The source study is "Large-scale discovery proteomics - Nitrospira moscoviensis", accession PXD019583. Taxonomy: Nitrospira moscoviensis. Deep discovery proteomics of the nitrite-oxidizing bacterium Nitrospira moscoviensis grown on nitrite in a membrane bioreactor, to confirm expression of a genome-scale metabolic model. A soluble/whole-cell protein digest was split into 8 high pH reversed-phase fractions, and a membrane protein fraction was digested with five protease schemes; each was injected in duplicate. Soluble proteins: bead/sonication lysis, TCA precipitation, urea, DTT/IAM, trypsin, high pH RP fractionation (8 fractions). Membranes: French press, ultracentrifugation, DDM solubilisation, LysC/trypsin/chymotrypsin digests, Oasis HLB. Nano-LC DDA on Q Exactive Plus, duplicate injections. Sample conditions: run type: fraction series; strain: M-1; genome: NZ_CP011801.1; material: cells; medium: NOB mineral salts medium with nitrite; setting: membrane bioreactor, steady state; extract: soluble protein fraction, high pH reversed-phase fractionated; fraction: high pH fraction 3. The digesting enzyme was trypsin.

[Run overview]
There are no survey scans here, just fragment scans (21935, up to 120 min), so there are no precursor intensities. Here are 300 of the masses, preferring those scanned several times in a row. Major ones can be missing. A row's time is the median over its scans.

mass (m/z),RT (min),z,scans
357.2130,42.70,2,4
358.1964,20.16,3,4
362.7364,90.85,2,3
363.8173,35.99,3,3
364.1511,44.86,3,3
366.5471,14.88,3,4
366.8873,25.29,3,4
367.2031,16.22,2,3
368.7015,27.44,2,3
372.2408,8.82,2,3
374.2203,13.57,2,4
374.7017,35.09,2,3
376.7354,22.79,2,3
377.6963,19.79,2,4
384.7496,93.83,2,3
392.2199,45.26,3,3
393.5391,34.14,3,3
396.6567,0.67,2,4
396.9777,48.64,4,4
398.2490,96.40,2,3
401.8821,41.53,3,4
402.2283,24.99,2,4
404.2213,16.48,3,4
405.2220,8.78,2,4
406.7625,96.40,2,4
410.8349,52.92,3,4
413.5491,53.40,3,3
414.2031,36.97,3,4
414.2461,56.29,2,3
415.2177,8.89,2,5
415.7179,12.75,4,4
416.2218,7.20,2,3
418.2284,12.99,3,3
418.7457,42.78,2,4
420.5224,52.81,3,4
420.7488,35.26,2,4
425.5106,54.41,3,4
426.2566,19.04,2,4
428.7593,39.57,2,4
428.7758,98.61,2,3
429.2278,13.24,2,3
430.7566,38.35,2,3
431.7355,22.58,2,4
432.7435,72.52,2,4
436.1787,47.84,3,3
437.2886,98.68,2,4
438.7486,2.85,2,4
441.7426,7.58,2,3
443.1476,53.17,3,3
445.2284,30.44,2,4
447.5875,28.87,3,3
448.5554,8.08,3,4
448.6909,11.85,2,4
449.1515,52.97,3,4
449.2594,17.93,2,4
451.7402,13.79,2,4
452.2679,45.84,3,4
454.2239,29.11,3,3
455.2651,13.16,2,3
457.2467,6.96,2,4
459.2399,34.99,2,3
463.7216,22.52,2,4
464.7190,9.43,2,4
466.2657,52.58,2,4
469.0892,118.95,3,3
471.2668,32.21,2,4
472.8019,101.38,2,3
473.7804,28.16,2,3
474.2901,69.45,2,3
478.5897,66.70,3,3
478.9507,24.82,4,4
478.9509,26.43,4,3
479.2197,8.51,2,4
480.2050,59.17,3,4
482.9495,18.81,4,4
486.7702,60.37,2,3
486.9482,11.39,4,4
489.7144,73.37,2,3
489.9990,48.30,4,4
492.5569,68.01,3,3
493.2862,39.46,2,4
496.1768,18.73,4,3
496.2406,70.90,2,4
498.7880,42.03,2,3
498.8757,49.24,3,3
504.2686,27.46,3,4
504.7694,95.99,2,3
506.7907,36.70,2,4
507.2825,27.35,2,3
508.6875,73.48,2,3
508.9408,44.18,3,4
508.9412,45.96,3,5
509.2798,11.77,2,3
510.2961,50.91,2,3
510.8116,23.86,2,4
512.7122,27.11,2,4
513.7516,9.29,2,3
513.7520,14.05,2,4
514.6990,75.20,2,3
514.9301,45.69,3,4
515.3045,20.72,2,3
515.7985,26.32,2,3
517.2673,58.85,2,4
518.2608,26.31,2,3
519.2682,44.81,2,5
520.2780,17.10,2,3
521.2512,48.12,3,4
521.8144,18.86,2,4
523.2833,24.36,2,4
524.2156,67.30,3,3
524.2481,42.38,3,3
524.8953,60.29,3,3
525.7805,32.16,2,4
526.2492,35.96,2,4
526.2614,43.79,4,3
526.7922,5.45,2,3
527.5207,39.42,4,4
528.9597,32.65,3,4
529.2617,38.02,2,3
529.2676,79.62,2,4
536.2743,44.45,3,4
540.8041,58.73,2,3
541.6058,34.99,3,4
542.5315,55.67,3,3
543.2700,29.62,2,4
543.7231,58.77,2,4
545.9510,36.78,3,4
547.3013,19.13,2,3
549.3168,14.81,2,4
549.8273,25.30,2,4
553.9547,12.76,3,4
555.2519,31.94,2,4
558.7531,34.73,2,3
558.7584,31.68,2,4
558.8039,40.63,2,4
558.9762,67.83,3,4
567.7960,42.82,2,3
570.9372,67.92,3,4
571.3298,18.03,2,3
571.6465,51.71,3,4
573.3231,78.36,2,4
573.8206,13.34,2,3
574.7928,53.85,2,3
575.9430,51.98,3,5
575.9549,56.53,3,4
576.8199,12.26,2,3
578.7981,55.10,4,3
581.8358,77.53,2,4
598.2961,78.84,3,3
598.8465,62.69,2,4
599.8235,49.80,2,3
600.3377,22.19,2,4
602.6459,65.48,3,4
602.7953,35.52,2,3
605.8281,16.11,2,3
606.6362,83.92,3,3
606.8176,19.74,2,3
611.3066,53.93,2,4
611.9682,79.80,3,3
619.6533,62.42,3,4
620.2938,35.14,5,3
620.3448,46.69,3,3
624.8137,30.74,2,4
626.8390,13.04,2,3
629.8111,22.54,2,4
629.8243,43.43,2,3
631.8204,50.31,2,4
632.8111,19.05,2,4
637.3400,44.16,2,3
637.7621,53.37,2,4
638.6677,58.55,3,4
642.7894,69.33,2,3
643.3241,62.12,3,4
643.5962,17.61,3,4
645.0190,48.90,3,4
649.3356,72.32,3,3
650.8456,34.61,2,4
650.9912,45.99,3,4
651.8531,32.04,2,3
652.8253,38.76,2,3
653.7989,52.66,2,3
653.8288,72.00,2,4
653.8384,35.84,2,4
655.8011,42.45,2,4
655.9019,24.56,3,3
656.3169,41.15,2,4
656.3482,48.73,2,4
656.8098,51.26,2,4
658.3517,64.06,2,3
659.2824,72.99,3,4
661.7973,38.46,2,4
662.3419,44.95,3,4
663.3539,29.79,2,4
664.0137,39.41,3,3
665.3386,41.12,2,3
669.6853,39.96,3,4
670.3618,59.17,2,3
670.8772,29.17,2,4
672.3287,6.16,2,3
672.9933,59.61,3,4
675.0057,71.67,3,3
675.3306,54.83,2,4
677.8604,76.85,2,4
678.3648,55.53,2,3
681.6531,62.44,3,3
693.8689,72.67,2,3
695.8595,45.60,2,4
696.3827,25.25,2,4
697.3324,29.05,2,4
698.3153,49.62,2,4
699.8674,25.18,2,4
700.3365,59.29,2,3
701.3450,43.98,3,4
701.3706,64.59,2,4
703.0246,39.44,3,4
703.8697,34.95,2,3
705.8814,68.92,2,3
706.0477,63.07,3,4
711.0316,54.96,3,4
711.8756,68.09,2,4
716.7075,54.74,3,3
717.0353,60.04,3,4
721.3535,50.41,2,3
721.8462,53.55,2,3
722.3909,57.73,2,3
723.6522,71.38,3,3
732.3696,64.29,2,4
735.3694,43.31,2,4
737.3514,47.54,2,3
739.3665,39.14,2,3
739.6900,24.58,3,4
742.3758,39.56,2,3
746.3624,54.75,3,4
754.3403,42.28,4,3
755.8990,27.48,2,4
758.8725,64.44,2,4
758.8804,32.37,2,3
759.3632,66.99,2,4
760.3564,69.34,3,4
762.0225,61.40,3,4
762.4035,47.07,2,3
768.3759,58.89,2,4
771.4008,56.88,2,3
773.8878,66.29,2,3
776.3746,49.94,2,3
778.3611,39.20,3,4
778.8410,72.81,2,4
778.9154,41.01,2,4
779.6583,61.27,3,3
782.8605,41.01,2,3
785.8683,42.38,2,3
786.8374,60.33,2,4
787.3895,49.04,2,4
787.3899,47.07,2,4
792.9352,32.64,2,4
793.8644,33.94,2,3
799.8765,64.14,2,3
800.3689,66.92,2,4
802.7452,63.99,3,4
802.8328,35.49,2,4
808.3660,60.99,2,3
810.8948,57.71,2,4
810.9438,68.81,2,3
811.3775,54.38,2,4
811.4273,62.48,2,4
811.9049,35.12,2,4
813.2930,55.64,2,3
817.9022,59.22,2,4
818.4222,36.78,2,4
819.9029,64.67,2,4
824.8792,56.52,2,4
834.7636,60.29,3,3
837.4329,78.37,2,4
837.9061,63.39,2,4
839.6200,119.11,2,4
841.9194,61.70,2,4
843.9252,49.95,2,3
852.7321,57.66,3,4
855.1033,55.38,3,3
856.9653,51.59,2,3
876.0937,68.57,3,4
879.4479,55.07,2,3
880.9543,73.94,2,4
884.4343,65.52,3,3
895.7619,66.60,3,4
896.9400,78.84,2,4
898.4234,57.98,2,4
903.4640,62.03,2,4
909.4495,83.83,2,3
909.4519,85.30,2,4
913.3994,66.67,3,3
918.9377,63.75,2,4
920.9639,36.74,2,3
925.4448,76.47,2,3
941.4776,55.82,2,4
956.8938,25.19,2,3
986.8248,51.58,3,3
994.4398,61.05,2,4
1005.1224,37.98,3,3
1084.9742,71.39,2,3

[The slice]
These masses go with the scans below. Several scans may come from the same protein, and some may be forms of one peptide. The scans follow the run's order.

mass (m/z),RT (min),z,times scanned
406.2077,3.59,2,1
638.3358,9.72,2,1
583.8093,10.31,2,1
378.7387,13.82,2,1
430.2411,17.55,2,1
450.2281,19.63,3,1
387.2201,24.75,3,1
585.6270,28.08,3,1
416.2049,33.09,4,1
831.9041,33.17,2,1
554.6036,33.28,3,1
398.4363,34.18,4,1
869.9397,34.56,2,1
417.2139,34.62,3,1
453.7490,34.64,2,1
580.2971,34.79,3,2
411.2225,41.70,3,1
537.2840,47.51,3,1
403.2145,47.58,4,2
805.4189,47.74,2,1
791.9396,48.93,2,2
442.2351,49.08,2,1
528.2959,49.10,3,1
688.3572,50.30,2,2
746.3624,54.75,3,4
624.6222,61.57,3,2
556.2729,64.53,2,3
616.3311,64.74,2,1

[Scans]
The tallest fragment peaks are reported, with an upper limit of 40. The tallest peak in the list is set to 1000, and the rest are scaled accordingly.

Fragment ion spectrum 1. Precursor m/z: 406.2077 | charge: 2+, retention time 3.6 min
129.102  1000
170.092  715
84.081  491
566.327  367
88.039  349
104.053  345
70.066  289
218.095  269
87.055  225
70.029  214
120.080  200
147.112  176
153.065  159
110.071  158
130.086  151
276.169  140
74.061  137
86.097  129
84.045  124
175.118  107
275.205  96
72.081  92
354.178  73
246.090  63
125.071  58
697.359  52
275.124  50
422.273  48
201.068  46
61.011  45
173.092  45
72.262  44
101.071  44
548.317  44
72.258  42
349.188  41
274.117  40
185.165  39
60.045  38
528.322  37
Labelled peaks: 147.112: y1 +K; 275.205: y2 +K; 422.273: y3 +F; 566.327: y5 +GS; 349.188: y6^2 +M; 246.090: b2 +NM; 129.102: y1-H2O; 130.086: y1-NH3; 548.317: y5-H2O; 87.055: a1; 218.095: a2; 60.045: imm S; 84.081: imm K-NH3; 104.053: imm M; 120.080: imm F
Candidates:
1. NMGSFKK (almost certain, 99%)
Protein: Iron-sulfur cluster assembly scaffold protein IscU (iscU, A0A0K2GID4)

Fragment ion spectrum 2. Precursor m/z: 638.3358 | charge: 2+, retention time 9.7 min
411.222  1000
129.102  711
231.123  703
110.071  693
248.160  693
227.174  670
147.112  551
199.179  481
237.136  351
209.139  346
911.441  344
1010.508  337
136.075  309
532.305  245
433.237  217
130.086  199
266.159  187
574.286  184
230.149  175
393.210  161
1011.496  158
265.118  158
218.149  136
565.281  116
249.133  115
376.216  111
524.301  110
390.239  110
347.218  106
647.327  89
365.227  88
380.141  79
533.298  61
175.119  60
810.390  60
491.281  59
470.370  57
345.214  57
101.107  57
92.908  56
Labelled peaks: 147.112: y1 +K; 218.149: y2 +A; 376.216: y4 +GT; 433.237: y5 +G; 532.305: y6 +V; 647.327: y7 +D; 810.390: y8 +Y; 911.441: y9 +T; 1010.508: y10 +V; 574.286: y11^2 +H; 266.159: b2 +KH; 365.227: b3 +V; 565.281: b11^2; 129.102: y1-H2O; 130.086: y1-NH3; 249.133: b2-NH3; 347.218: b3-H2O; 101.107: a1; 380.141: int(TYD); 110.071: imm H; 136.075: imm Y
Candidates:
1. KHVTYDVGGTAK (almost certain, 99%)
Protein: Isocitrate dehydrogenase [NAD] catalytic subunit 5, mitochondrial (IDH, A0A0K2GFJ5)

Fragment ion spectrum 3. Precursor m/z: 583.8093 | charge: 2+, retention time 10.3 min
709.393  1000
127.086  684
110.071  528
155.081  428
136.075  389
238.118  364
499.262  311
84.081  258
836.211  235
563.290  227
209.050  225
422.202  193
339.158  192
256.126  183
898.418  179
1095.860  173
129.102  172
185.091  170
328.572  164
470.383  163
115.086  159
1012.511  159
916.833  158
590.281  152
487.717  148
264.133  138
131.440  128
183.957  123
Labelled peaks: 499.262: y5; 709.393: y7 +PI; 155.081: b2 +GP; 256.126: b3 +T; 129.102: y1-H2O; 238.118: b3-H2O; 127.086: a2; 563.290: int(PIGTGH); 84.081: imm K-NH3; 110.071: imm H
Candidates:
1. GPTTTPIGTGHK (highly likely, 90%)
Protein: Isocitrate dehydrogenase [NAD] catalytic subunit 5, mitochondrial (IDH, A0A0K2GFJ5)

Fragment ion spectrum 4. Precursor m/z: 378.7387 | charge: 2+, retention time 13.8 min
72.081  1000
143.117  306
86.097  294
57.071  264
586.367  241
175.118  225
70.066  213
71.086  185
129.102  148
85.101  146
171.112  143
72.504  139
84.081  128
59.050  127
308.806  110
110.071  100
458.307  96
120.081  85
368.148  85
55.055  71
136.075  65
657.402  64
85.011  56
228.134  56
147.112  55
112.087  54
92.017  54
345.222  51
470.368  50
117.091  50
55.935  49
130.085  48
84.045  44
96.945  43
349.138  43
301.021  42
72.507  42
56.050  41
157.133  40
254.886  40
Labelled peaks: 175.118: y1 +R; 345.222: y3 +VA; 458.307: y4 +I; 586.367: y6 +GA; 657.402: y7 +A; 171.112: b2 +VA; 228.134: b3 +G; 143.117: a2; 72.081: imm V; 86.097: imm L/I; 112.087: imm R-NH3
Candidates:
1. VAGAIVAR (almost certain, 98%)
Protein: Uncharacterized protein (NITMOv2_3303, A0A0K2GFG6)

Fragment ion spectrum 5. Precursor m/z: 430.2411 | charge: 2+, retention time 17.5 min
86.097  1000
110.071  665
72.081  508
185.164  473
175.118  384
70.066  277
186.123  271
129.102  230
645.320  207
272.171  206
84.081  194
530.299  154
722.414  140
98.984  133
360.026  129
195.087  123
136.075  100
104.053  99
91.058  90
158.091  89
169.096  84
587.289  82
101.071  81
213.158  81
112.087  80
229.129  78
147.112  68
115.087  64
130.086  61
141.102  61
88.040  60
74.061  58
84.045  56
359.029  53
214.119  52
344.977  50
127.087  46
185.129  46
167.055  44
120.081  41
Labelled peaks: 175.118: y1 +R; 722.414: y6; 195.087: b2 +HG; 158.091: y1-NH3; 74.061: imm T; 86.097: imm L/I; 110.071: imm H; 112.087: imm R-NH3; 136.075: imm Y
Candidates:
1. HGITYLR (highly likely, 85%)
Protein: DUF1722 domain-containing protein (NITMOv2_0145, A0A0K2G6M9)

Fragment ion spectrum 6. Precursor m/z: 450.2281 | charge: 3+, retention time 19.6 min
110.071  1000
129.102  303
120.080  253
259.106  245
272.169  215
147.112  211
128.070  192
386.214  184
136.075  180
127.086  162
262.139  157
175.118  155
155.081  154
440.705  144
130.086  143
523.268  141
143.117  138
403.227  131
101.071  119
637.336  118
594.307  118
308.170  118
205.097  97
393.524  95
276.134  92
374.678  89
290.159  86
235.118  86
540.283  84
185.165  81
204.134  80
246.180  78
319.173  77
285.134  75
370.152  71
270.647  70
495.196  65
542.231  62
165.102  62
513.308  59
Labelled peaks: 147.112: y1 +K; 204.134: y2 +G; 403.227: y4 +AQ; 540.283: y5 +H; 270.647: y5^2; 637.336: y6 +P; 319.173: y6^2; 393.524: y10^3; 308.170: b3 +GLH; 129.102: y1-H2O; 130.086: y1-NH3; 290.159: b3-H2O; 143.117: a2; 235.118: int(PH); 276.134: int(FQ); 285.134: int(HF); 542.231: int(HFQE); 101.071: imm Q; 110.071: imm H; 120.080: imm F
Candidates:
1. GLHFQEPHAQGK (almost certain, 99%)
Protein: dTDP-4-dehydrorhamnose 3,5-epimerase (rmlC, A0A0K2GIC6)

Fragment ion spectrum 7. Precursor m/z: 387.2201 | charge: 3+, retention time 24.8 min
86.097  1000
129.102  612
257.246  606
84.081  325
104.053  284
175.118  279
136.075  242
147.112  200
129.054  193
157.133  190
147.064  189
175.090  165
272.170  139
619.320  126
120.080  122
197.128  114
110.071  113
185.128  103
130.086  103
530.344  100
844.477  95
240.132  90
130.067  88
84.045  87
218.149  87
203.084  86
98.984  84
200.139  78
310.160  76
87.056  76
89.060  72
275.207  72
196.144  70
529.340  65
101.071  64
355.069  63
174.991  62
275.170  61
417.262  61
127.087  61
Labelled peaks: 147.112: y1 +K; 275.207: y2 +K; 844.477: y8; 203.084: b2 +MA; 129.102: y1-H2O; 130.086: y1-NH3; 175.090: a2; 84.045: imm E-H2O; 84.081: imm K-NH3; 86.097: imm L/I; 87.056: imm N; 104.053: imm M
Candidates:
1. MAIAANIAEKK (highly likely, 90%)
Protein: YncE family protein (NITMOv2_4499, A0A0K2GIT7)

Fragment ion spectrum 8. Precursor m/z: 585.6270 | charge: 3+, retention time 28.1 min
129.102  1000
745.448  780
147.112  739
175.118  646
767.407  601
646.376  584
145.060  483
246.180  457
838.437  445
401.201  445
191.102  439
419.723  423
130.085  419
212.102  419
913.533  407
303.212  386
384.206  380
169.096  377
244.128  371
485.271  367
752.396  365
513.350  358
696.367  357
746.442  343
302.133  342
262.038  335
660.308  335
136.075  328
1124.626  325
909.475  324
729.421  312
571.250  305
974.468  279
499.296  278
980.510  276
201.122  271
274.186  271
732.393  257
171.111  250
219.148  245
Labelled peaks: 147.112: y1 +K; 246.180: y2 +V; 646.376: y6; 745.448: y7 +V; 913.533: y9 +PA; 1124.626: y11 +PN; 145.060: b2 +SG; 129.102: y1-H2O; 130.085: y1-NH3; 302.133: int(TEA); 401.201: int(AVTE)
Candidates:
1. SGTTM[+15.9949]HPNPAVTEAVVK (highly likely, 90%)
Protein: ferredoxin:thioredoxin reductase (NITMOv2_4069, A0A0K2GHM2)

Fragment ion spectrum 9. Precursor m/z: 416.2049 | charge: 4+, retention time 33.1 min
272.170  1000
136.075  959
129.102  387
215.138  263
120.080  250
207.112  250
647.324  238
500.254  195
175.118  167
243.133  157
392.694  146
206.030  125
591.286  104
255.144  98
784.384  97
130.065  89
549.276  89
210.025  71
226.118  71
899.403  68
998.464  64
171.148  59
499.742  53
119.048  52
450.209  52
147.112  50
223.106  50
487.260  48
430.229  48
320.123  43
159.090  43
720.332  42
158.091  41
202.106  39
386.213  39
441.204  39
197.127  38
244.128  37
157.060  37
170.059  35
Labelled peaks: 175.118: y1 +R; 272.170: y2 +P; 386.213: y3 +N; 500.254: y4 +N; 647.324: y5 +F; 784.384: y6 +H; 392.694: y6^2; 899.403: y7 +D; 450.209: y7^2; 499.742: y8^2 +V; 549.276: y9^2 +V; 158.091: y1-NH3; 255.144: y2-NH3; 441.204: y7-H2O^2; 207.112: a2; 244.128: int(DK); 430.229: int(SDKV); 120.080: imm F; 136.075: imm Y
Candidates:
1. AYSDKVVDHFNNPR (almost certain, 99%)
Protein: Iron-sulfur cluster assembly scaffold protein IscU (iscU, A0A0K2GID4)

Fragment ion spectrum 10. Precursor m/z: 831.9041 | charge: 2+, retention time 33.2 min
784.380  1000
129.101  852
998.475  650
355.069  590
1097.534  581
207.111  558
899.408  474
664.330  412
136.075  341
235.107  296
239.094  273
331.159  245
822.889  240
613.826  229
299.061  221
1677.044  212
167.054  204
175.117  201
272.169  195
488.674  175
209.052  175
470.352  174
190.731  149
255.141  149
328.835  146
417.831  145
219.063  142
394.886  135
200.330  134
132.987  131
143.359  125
Labelled peaks: 175.117: y1 +R; 272.169: y2 +P; 784.380: y6; 899.408: y7 +D; 998.475: y8 +V; 1097.534: y9 +V; 235.107: b2 +AY; 664.330: b6; 255.141: y2-NH3; 207.111: a2; 822.889: p-NH3^2; 331.159: int(SDK); 136.075: imm Y
Candidates:
1. AYSDKVVDHFNNPR via the M+1 peak (almost certain, 99%)
Protein: Iron-sulfur cluster assembly scaffold protein IscU (iscU, A0A0K2GID4)

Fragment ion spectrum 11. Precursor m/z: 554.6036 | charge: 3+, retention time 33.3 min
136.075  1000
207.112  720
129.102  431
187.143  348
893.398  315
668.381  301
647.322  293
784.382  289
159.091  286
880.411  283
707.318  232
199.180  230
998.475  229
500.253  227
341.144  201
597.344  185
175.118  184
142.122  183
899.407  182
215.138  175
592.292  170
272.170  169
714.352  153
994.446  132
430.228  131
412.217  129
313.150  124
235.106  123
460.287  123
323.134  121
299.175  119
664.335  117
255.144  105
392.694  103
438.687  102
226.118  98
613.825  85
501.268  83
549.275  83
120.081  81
The same neutral mass as scan 9, at another charge and at about the same time. Recurring here: that scan's y1, y2, y4, y5, y6, y6^2, y7 and y9^2.
Labelled peaks: 175.118: y1 +R; 272.170: y2 +P; 500.253: y4 +NN; 647.322: y5 +F; 784.382: y6 +H; 392.694: y6^2; 899.407: y7 +D; 998.475: y8 +V; 549.275: y9^2 +V; 714.352: y12^2 +SDK; 235.106: b2 +AY; 255.144: y2-NH3; 207.112: a2; 430.228: int(SDKV); 120.081: imm F; 136.075: imm Y
Candidates:
1. AYSDKVVDHFNNPR (almost certain, 99%)
Protein: Iron-sulfur cluster assembly scaffold protein IscU (iscU, A0A0K2GID4)
Probable second peptide in the scan: ITWDSSAAEK, 2+, precursor 554.27. Ions: 215.138: b2; 592.292: y6; 707.318: y7; 893.398: y8; 994.446: y9

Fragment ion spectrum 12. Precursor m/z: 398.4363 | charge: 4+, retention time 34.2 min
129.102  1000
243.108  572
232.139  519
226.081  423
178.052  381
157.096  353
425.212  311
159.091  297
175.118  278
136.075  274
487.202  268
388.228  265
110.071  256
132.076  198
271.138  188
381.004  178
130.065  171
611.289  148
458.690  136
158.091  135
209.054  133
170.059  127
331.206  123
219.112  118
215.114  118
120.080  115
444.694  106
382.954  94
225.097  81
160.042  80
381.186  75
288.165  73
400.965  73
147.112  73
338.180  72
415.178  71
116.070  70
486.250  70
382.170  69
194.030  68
Labelled peaks: 175.118: y1 +R; 232.139: y2 +G; 331.206: y3 +V; 388.228: y4 +G; 338.180: y7^2 +GMV; 458.690: b8^2; 487.202: b9^2 +G; 158.091: y1-NH3; 215.114: y2-NH3; 110.071: imm H; 120.080: imm F
Candidates:
1. DDKFADSHGMVGVGR (highly likely, 90%)
Protein: YncE family protein (NITMOv2_4499, A0A0K2GIT7)

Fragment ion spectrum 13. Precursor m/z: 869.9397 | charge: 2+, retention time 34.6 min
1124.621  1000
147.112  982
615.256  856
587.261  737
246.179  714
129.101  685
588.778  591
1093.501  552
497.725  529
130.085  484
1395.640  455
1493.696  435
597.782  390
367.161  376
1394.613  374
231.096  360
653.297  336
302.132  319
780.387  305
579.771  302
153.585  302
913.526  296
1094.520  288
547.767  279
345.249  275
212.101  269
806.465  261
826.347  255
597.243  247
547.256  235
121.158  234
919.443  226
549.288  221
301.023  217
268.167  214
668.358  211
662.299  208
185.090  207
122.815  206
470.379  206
Compared with scan 8, the neutral mass is about 15.99 Da lighter. The peaks in common include scan 8's y1, y2, y9 and y11.
Labelled peaks: 147.112: y1 +K; 246.179: y2 +V; 345.249: y3 +V; 913.526: y9; 1124.621: y11 +PN; 615.256: b6; 826.347: b8 +PN; 497.725: b10^2 +PA; 1093.501: b11 +V; 547.256: b11^2; 597.782: b12^2 +T; 662.299: b13^2 +E; 1394.613: b14 +A; 1493.696: b15 +V; 129.101: y1-H2O; 130.085: y1-NH3; 597.243: b6-H2O; 588.778: b12-H2O^2; 653.297: b13-H2O^2; 587.261: a6; 212.101: int(PN); 231.096: int(TE); 268.167: int(PAV); 302.132: int(TEA)
Candidates:
1. SGTTMHPNPAVTEAVVK (almost certain, 99%)
Protein: ferredoxin:thioredoxin reductase (NITMOv2_4069, A0A0K2GHM2)

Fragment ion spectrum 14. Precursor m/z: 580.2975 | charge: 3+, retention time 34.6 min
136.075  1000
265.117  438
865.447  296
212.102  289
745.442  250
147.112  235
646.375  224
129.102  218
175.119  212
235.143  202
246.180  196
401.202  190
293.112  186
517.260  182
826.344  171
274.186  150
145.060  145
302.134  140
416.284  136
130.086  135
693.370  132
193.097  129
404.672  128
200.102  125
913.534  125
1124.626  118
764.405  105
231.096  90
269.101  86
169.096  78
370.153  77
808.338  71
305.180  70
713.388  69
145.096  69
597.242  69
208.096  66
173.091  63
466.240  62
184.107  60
Same neutral mass as scan 13, at another charge and at about the same time. The peaks in common include that scan's b8, y1, y2, y9 and y11.
Labelled peaks: 147.112: y1 +K; 246.180: y2 +V; 416.284: y4 +AV; 646.375: y6 +TE; 745.442: y7 +V; 913.534: y9 +PA; 1124.626: y11 +PN; 145.060: b2 +SG; 826.344: b8; 129.102: y1-H2O; 130.086: y1-NH3; 597.242: b6-H2O; 808.338: b8-H2O; 404.672: b8-H2O^2; 302.134: int(TEA); 370.153: int(TMH); 401.202: int(AVTE)
Candidates:
1. SGTTMHPNPAVTEAVVK (almost certain, 99%)
Protein: ferredoxin:thioredoxin reductase (NITMOv2_4069, A0A0K2GHM2)

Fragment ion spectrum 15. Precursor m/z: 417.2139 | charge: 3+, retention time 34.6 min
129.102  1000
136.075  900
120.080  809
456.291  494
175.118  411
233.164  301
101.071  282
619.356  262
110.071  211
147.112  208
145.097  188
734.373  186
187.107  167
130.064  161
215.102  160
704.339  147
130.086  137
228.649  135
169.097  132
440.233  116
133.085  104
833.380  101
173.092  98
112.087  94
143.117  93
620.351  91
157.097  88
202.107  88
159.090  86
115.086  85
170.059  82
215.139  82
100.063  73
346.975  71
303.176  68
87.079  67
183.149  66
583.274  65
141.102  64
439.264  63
Labelled peaks: 175.118: y1 +R; 303.176: y2 +Q; 440.233: y3 +H; 704.339: y5 +TY; 833.380: y6 +E; 157.097: b2 +GV; 129.102: a2; 101.071: imm Q; 110.071: imm H; 112.087: imm R-NH3; 120.080: imm F; 136.075: imm Y
Candidates:
1. GVFLETYHQR (almost certain, 99%)
Protein: dTDP-4-dehydrorhamnose 3,5-epimerase (rmlC, A0A0K2GIC6)

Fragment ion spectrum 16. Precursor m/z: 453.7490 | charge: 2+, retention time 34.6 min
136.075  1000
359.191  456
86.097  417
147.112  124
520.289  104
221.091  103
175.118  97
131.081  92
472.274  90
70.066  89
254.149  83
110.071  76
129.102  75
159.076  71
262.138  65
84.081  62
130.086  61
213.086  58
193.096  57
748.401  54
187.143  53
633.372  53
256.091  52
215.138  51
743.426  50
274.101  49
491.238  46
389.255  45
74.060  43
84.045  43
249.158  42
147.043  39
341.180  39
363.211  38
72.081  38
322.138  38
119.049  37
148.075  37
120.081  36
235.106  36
Labelled peaks: 147.112: y1 +K; 262.138: y2 +D; 359.191: y3 +P; 472.274: y4 +L; 743.426: y7 +GTL; 221.091: b2 +YG; 322.138: b3 +T; 129.102: y1-H2O; 130.086: y1-NH3; 341.180: y3-H2O; 363.211: y7-H2O^2; 193.096: a2; 131.081: int(GT-CO); 159.076: int(GT); 187.143: int(TL-CO); 213.086: int(PD); 215.138: int(TL); 70.066: imm P; 74.060: imm T; 84.081: imm K-NH3; 86.097: imm L/I; 136.075: imm Y
Candidates:
1. YGTLLPDK (almost certain, 99%)
Protein: Isocitrate dehydrogenase [NAD] catalytic subunit 5, mitochondrial (IDH, A0A0K2GFJ5)

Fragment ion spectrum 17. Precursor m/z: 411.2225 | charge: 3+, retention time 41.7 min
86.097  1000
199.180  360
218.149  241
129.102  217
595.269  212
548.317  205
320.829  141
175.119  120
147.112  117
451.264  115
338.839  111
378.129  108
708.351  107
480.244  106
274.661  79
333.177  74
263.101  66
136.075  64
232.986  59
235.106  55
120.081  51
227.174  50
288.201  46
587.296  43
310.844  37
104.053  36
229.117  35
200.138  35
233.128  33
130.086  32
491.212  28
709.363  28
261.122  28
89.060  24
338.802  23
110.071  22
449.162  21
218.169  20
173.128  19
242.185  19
Labelled peaks: 147.112: y1 +K; 218.149: y2 +A; 227.174: b2 +IL; 129.102: y1-H2O; 130.086: y1-NH3; 200.138: y2-H2O; 199.180: a2; 229.117: int(LD); 86.097: imm L/I; 120.081: imm F
Candidates:
1. ILPALDDEFAK (highly likely, 90%)
Protein: Trigger factor (tig, A0A0K2G6S9)

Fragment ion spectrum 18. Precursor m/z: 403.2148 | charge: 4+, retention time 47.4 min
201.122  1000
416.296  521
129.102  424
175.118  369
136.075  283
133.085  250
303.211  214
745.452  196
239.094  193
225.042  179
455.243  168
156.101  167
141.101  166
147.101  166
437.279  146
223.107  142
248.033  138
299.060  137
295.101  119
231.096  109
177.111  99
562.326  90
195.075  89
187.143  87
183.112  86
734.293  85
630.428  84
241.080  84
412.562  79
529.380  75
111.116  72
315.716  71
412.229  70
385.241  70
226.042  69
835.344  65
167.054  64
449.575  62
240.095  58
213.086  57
Labelled peaks: 175.118: y1 +R; 303.211: y2 +K; 416.296: y3 +L; 529.380: y4 +I; 630.428: y5 +T; 315.716: y5^2; 745.452: y6 +D; 437.279: y7^2 +K; 562.326: y9^2 +SY; 201.122: a2; 136.075: imm Y
Candidates:
1. DIEESYKDTILKR (almost certain, 99%)
Protein: Trigger factor (tig, A0A0K2G6S9)

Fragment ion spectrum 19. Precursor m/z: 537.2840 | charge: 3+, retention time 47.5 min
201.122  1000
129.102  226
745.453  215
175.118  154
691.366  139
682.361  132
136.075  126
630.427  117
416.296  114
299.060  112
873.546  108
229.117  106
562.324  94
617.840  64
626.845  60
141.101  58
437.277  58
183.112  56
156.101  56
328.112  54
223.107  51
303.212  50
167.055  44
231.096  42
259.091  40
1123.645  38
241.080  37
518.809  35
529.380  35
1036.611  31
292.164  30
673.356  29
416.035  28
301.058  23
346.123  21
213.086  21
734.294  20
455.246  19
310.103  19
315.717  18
Same neutral mass as scan 18, in a different charge state and at about the same time. Recurring here: that scan's y2, y3, y4, y5, y5^2, y6, y7^2 and y9^2.
Labelled peaks: 175.118: y1 +R; 303.212: y2 +K; 416.296: y3 +L; 529.380: y4 +I; 630.427: y5 +T; 315.717: y5^2; 745.453: y6 +D; 873.546: y7 +K; 437.277: y7^2; 1036.611: y8 +Y; 518.809: y8^2; 1123.645: y9 +S; 562.324: y9^2; 626.845: y10^2 +E; 691.366: y11^2 +E; 229.117: b2 +DI; 617.840: y10-H2O^2; 682.361: y11-H2O^2; 201.122: a2; 231.096: int(EE-CO); 241.080: int(EE-H2O); 259.091: int(EE); 292.164: int(YK); 328.112: int(EES-H2O); 346.123: int(EES); 136.075: imm Y
Candidates:
1. DIEESYKDTILKR (almost certain, 99%)
Protein: Trigger factor (tig, A0A0K2G6S9)

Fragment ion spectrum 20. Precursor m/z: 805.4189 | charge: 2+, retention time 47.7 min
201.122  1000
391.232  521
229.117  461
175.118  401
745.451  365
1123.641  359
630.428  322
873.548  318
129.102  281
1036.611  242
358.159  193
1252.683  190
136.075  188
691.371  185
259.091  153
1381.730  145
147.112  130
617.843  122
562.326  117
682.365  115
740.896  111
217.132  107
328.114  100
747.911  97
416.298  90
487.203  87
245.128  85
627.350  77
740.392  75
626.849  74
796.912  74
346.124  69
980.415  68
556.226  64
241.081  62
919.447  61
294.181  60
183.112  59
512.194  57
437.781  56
The same neutral mass as scan 18, in a different charge state and at about the same time. Recurring here: scan 18's y1, y3, y5, y6 and y9^2.
Labelled peaks: 175.118: y1 +R; 416.298: y3 +LK; 630.428: y5 +TI; 745.451: y6 +D; 873.548: y7 +K; 1036.611: y8 +Y; 1123.641: y9 +S; 562.326: y9^2; 1252.683: y10 +E; 626.849: y10^2; 1381.730: y11 +E; 691.371: y11^2; 747.911: y12^2 +I; 229.117: b2 +DI; 358.159: b3 +E; 487.203: b4 +E; 980.415: b8; 617.843: y10-H2O^2; 682.365: y11-H2O^2; 556.226: b5-H2O; 201.122: a2; 796.912: p-NH3^2; 241.081: int(EE-H2O); 259.091: int(EE); 328.114: int(EES-H2O); 346.124: int(EES); 136.075: imm Y; 627.350: y10^2 iso1
Candidates:
1. DIEESYKDTILKR (almost certain, 99%)
Protein: Trigger factor (tig, A0A0K2G6S9)

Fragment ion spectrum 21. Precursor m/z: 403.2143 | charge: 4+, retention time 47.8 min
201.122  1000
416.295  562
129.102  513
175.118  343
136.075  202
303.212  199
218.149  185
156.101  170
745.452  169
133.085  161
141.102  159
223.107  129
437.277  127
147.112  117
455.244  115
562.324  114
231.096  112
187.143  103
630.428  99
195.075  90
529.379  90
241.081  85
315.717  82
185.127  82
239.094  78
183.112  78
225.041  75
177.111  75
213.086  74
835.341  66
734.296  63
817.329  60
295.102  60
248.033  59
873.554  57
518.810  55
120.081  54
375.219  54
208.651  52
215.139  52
The same precursor as scan 18 and at about the same time. Recurring here: that scan's y2, y3, y4, y5, y5^2, y6, y7^2 and y9^2.
Labelled peaks: 175.118: y1 +R; 303.212: y2 +K; 416.295: y3 +L; 208.651: y3^2; 529.379: y4 +I; 630.428: y5 +T; 315.717: y5^2; 745.452: y6 +D; 873.554: y7 +K; 437.277: y7^2; 518.810: y8^2 +Y; 562.324: y9^2 +S; 375.219: y9^3; 201.122: a2; 187.143: int(TI-CO); 215.139: int(TI); 136.075: imm Y
Candidates:
1. DIEESYKDTILKR (almost certain, 99%)
Protein: Trigger factor (tig, A0A0K2G6S9)

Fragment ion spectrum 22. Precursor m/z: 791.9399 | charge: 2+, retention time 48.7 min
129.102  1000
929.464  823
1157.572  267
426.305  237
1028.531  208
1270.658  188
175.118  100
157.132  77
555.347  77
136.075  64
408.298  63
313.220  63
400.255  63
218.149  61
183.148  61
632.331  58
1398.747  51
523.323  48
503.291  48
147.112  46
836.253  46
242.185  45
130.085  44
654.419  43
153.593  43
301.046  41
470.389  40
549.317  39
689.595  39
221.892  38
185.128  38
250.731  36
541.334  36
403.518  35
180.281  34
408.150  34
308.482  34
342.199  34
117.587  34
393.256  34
Labelled peaks: 175.118: y1 +R; 503.291: y4 +VTQ; 632.331: y5 +E; 929.464: y8 +PAE; 1028.531: y9 +V; 1157.572: y10 +E; 1270.658: y11 +I; 1398.747: y12 +K; 185.128: b2 +AL; 313.220: b3 +K; 426.305: b4 +I; 555.347: b5 +E; 654.419: b6 +V; 408.298: b4-H2O; 157.132: a2; 242.185: int(LK); 342.199: int(IEV)
Candidates:
1. ALKIEVPAEEVTQR (almost certain, 99%)
Protein: Trigger factor (tig, A0A0K2G6S9)

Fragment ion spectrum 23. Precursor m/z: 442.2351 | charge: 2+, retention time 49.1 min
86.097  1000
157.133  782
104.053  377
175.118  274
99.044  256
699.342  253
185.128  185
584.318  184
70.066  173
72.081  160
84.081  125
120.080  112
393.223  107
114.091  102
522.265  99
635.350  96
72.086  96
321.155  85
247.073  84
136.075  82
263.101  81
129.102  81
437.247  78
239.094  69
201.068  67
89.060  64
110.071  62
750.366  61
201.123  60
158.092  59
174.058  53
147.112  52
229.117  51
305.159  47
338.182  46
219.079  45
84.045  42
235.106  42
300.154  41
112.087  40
Labelled peaks: 175.118: y1 +R; 338.182: y2 +Y; 437.247: y3 +V; 584.318: y4 +F; 699.342: y5 +D; 185.128: b2 +AL; 300.154: b3 +D; 158.092: y1-NH3; 321.155: y2-NH3; 157.133: a2; 201.123: int(LD-CO); 229.117: int(LD); 235.106: int(DF-CO); 263.101: int(DF); 72.081: imm V; 86.097: imm L/I; 112.087: imm R-NH3; 120.080: imm F; 136.075: imm Y
Candidates:
1. ALDFVYR (almost certain, 99%)
Protein: Trigger factor (tig, A0A0K2G6S9)

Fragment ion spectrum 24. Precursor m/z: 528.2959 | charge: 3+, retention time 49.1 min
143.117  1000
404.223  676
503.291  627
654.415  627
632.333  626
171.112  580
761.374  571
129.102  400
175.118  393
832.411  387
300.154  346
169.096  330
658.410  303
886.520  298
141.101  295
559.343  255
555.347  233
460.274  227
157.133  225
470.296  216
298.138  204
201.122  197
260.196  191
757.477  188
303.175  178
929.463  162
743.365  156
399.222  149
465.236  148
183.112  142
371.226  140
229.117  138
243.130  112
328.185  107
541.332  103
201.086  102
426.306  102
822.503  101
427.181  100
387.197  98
The same neutral mass as scan 22, in a different charge state and at about the same time. Shared peaks include that scan's b4, b5, b6, y1, y4, y5 and y8.
Labelled peaks: 175.118: y1 +R; 303.175: y2 +Q; 404.223: y3 +T; 503.291: y4 +V; 632.333: y5 +E; 761.374: y6 +E; 832.411: y7 +A; 929.463: y8 +P; 465.236: y8^2; 426.306: b4; 555.347: b5 +E; 654.415: b6 +V; 822.503: b8 +PA; 387.197: y3-NH3; 743.365: y6-H2O; 157.133: a2; 141.101: int(PA-CO); 169.096: int(PA); 183.112: int(VT-H2O); 201.086: int(AE); 201.122: int(VT); 229.117: int(EV); 243.130: int(IE); 298.138: int(PAE); 371.226: int(KIE); 427.181: int(PAEE); 470.296: int(KIEV)
Candidates:
1. ALKIEVPAEEVTQR (almost certain, 99%)
Protein: Trigger factor (tig, A0A0K2G6S9)
Probable second peptide in the scan: AVEVVVAELK, 2+, precursor 528.82. Ions: 171.112: b2; 260.196: y2; 300.154: b3; 399.222: b4; 460.274: y4; 559.343: y5; 658.410: y6; 757.477: y7; 886.520: y8

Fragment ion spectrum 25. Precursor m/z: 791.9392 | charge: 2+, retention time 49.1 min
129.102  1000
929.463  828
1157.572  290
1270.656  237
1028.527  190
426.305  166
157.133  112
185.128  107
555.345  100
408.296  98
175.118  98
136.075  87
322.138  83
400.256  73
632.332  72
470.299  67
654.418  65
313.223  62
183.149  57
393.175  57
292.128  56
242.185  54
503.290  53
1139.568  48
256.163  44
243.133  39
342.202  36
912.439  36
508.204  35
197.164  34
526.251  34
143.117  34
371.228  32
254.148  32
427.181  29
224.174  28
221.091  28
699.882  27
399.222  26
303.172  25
Same precursor as scan 22 and at about the same time. Recurring here: that scan's b6, y1, y4, y5, y8, y9, y10 and y11.
Labelled peaks: 175.118: y1 +R; 303.172: y2 +Q; 503.290: y4 +VT; 632.332: y5 +E; 929.463: y8 +PAE; 1028.527: y9 +V; 1157.572: y10 +E; 1270.656: y11 +I; 699.882: y12^2 +K; 185.128: b2 +AL; 313.223: b3 +K; 426.305: b4 +I; 555.345: b5 +E; 654.418: b6 +V; 912.439: y8-NH3; 1139.568: y10-H2O; 408.296: b4-H2O; 157.133: a2; 242.185: int(LK); 243.133: int(IE); 342.202: int(IEV); 371.228: int(KIE); 427.181: int(PAEE); 526.251: int(PAEEV)
Candidates:
1. ALKIEVPAEEVTQR (almost certain, 99%)
Protein: Trigger factor (tig, A0A0K2G6S9)

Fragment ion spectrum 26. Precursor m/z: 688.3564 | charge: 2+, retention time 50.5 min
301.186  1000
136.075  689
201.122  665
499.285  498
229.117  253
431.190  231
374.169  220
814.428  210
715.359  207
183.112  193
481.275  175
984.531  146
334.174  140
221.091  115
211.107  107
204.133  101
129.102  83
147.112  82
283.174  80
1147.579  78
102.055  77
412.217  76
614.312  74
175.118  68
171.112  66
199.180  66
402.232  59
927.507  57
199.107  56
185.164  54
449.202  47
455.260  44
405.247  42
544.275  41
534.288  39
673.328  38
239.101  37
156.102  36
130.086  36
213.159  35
Labelled peaks: 147.112: y1 +K; 204.133: y2 +G; 301.186: y3 +P; 402.232: y4 +T; 499.285: y5 +P; 614.312: y6 +D; 715.359: y7 +T; 814.428: y8 +V; 927.507: y9 +L; 984.531: y10 +G; 229.117: b2 +EV; 449.202: b4 +YG; 129.102: y1-H2O; 130.086: y1-NH3; 283.174: y3-H2O; 481.275: y5-H2O; 211.107: b2-H2O; 374.169: b3-H2O; 431.190: b4-H2O; 544.275: b5-H2O; 102.055: a1; 201.122: a2; 171.112: int(GL); 185.164: int(LV-CO); 199.107: int(PT); 213.159: int(LV); 221.091: int(YG); 334.174: int(YGL); 136.075: imm Y
Candidates:
1. EVYGLVTDPTPGK (almost certain, 99%)
Protein: ferredoxin:thioredoxin reductase (NITMOv2_4069, A0A0K2GHM2)

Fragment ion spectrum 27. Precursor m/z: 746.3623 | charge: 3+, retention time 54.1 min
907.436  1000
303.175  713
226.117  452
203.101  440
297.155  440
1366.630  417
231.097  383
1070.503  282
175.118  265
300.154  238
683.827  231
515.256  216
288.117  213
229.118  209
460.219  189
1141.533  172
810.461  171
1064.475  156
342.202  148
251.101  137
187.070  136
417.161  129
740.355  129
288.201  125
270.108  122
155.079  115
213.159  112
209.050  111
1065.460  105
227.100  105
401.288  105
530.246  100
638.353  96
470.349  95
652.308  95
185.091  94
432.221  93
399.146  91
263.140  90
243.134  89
Labelled peaks: 175.118: y1 +R; 303.175: y2 +Q; 515.256: y4 +PD; 652.308: y5 +H; 907.436: y8 +PAS; 1070.503: y9 +Y; 1141.533: y10 +A; 1366.630: y12 +PQ; 683.827: y12^2; 231.097: b2 +TE; 288.117: b3 +G; 417.161: b4 +E; 530.246: b5 +I; 270.108: b3-H2O; 399.146: b4-H2O; 203.101: a2; 740.355: p-H2O^3; 187.070: int(EG); 213.159: int(IV); 226.117: int(PQ); 229.118: int(VE); 243.134: int(EI); 297.155: int(PQA); 300.154: int(GEI); 342.202: int(EIV); 460.219: int(PQAY)
Candidates:
1. TEGEIVEIPQAYPASHPDQR (almost certain, 99%)
Protein: Trigger factor (tig, A0A0K2G6S9)

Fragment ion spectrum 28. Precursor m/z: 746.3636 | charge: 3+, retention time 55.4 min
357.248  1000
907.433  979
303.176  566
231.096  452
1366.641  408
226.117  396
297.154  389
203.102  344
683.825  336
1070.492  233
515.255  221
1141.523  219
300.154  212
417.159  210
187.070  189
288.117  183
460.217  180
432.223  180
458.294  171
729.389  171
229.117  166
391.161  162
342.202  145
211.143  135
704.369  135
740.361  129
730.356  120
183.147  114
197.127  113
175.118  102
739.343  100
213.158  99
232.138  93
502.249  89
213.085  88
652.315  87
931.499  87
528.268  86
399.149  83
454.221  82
Same precursor as scan 27. The peaks in common include that scan's y2, y4, y5, y8, y9, y10, y12 and y12^2.
Labelled peaks: 175.118: y1 +R; 303.176: y2 +Q; 515.255: y4 +PD; 652.315: y5 +H; 739.343: y6 +S; 907.433: y8 +PA; 454.221: y8^2; 1070.492: y9 +Y; 1141.523: y10 +A; 1366.641: y12 +PQ; 683.825: y12^2; 740.361: y13^2 +I; 231.096: b2 +TE; 288.117: b3 +G; 417.159: b4 +E; 213.085: b2-H2O; 399.149: b4-H2O; 203.102: a2; 183.147: int(IP-CO); 187.070: int(EG); 211.143: int(IP); 213.158: int(IV); 226.117: int(PQ); 229.117: int(VE); 297.154: int(PQA); 300.154: int(GEI); 342.202: int(EIV); 460.217: int(PQAY)
Candidates:
1. TEGEIVEIPQAYPASHPDQR (almost certain, 99%)
Protein: Trigger factor (tig, A0A0K2G6S9)

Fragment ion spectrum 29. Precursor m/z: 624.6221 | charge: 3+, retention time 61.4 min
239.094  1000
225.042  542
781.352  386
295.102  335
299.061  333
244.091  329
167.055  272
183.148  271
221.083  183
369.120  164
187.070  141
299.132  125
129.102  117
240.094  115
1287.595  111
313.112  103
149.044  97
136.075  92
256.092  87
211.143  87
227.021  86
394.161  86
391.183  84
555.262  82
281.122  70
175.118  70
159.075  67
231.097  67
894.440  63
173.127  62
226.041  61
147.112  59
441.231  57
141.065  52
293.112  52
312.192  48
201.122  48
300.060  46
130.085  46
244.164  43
Labelled peaks: 175.118: y1 +R; 555.262: y5; 781.352: y7 +PE; 391.183: y7^2; 894.440: y8 +L; 1287.595: y11 +TEY; 187.070: b2 +AD; 244.091: b3 +G; 159.075: a2; 312.192: int(PIT); 394.161: int(TEY); 441.231: int(PITE); 136.075: imm Y
Candidates:
1. ADGMPITEYLPEGHEGR (highly likely, 90%)
Protein: ferredoxin:thioredoxin reductase (NITMOv2_4069, A0A0K2GHM2)

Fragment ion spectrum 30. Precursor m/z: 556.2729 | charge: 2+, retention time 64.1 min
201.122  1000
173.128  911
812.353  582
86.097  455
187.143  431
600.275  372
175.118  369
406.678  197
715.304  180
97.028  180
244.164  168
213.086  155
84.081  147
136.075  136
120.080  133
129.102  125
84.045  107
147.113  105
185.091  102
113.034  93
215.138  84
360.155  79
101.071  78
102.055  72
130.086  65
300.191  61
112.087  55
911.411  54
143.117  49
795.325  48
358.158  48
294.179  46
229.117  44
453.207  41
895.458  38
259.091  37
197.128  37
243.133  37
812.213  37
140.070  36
Labelled peaks: 175.118: y1 +R; 453.207: y3 +YD; 600.275: y4 +F; 715.304: y5 +D; 358.158: y5^2; 812.353: y6 +P; 406.678: y6^2; 201.122: b2 +SL; 300.191: b3 +V; 795.325: y6-NH3; 173.128: a2; 185.091: int(PD-CO); 197.128: int(VP); 213.086: int(PD); 360.155: int(PDF); 86.097: imm L/I; 112.087: imm R-NH3; 120.080: imm F; 136.075: imm Y
Candidates:
1. SLVPDFYDR (almost certain, 99%)
Protein: Trigger factor (tig, A0A0K2G6S9)

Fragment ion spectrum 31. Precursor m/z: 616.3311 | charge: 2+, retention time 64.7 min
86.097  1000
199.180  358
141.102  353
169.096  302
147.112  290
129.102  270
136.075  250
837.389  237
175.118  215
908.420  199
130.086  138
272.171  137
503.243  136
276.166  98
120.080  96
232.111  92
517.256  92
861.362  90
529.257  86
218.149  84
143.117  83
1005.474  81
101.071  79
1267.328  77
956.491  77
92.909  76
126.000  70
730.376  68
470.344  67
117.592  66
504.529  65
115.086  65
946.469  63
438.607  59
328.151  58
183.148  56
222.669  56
Labelled peaks: 147.112: y1 +K; 218.149: y2 +A; 837.389: y7; 908.420: y8 +A; 1005.474: y9 +P; 503.243: y9^2; 129.102: y1-H2O; 130.086: y1-NH3; 199.180: a2; 141.102: int(PA-CO); 169.096: int(PA); 86.097: imm L/I; 120.080: imm F
Candidates:
1. ILPALDDEFAK (almost certain, 99%)
Protein: Trigger factor (tig, A0A0K2G6S9)

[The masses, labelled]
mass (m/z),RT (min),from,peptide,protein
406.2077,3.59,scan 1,NMGSFKK,iscU
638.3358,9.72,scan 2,KHVTYDVGGTAK,IDH
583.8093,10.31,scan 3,GPTTTPIGTGHK,IDH
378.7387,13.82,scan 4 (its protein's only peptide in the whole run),VAGAIVAR,Uncharacterized protein (A0A0K2GFG6) (rests on one peptide)
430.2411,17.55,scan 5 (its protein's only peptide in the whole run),HGITYLR,DUF1722 domain-containing protein (A0A0K2G6M9) (rests on one peptide)
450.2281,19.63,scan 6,GLHFQEPHAQGK,rmlC
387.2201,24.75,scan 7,MAIAANIAEKK,YncE family protein (A0A0K2GIT7)
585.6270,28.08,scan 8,SGTTM[+15.9949]HPNPAVTEAVVK,ferredoxin:thioredoxin reductase (A0A0K2GHM2)
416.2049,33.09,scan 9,AYSDKVVDHFNNPR,iscU
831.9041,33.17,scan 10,AYSDKVVDHFNNPR via the M+1 peak,iscU
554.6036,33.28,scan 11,AYSDKVVDHFNNPR,iscU
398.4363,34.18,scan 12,DDKFADSHGMVGVGR,YncE family protein (A0A0K2GIT7)
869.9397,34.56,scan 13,SGTTMHPNPAVTEAVVK,ferredoxin:thioredoxin reductase (A0A0K2GHM2)
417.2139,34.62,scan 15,GVFLETYHQR,rmlC
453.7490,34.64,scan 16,YGTLLPDK,IDH
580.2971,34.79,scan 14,SGTTMHPNPAVTEAVVK,ferredoxin:thioredoxin reductase (A0A0K2GHM2)
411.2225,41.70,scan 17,ILPALDDEFAK,tig
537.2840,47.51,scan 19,DIEESYKDTILKR,tig
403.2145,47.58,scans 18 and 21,DIEESYKDTILKR,tig
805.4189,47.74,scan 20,DIEESYKDTILKR,tig
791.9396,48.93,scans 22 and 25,ALKIEVPAEEVTQR,tig
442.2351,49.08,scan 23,ALDFVYR,tig
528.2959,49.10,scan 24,ALKIEVPAEEVTQR,tig
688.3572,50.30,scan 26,EVYGLVTDPTPGK,ferredoxin:thioredoxin reductase (A0A0K2GHM2)
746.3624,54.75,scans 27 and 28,TEGEIVEIPQAYPASHPDQR,tig
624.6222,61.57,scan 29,ADGMPITEYLPEGHEGR,ferredoxin:thioredoxin reductase (A0A0K2GHM2)
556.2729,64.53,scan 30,SLVPDFYDR,tig
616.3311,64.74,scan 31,ILPALDDEFAK,tig

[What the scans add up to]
- Scans 1, 9, 10 and 11: 2 peptides of Iron-sulfur cluster assembly scaffold protein IscU (iscU, A0A0K2GID4). These scans cover residues 2-22 of its 136 residues.
- Scans 2, 3 and 16: 3 peptides of Isocitrate dehydrogenase [NAD] catalytic subunit 5, mitochondrial (IDH, A0A0K2GFJ5). These scans cover residues 48-55, 69-80 and 310-321 of its 337 residues.
- Scans 6 and 15: 2 peptides of dTDP-4-dehydrorhamnose 3,5-epimerase (rmlC, A0A0K2GIC6). These scans cover residues 24-33 and 59-70 of its 190 residues.
- Scans 7 and 12: 2 peptides of YncE family protein (NITMOv2_4499, A0A0K2GIT7). These scans cover residues 141-151 and 282-296 of its 412 residues.
- Scans 8, 13, 14, 26 and 29: 3 peptides of ferredoxin:thioredoxin reductase (NITMOv2_4069, A0A0K2GHM2). These scans cover residues 23-39 and 91-120 of its 137 residues.
- Scans 17, 18, 19, 20, 21, 22, 23, 24, 25, 27, 28, 30 and 31: 6 peptides of Trigger factor (tig, A0A0K2G6S9). These scans cover residues 16-29, 71-79, 217-236, 255-265, 291-303 and 428-434 of its 440 residues.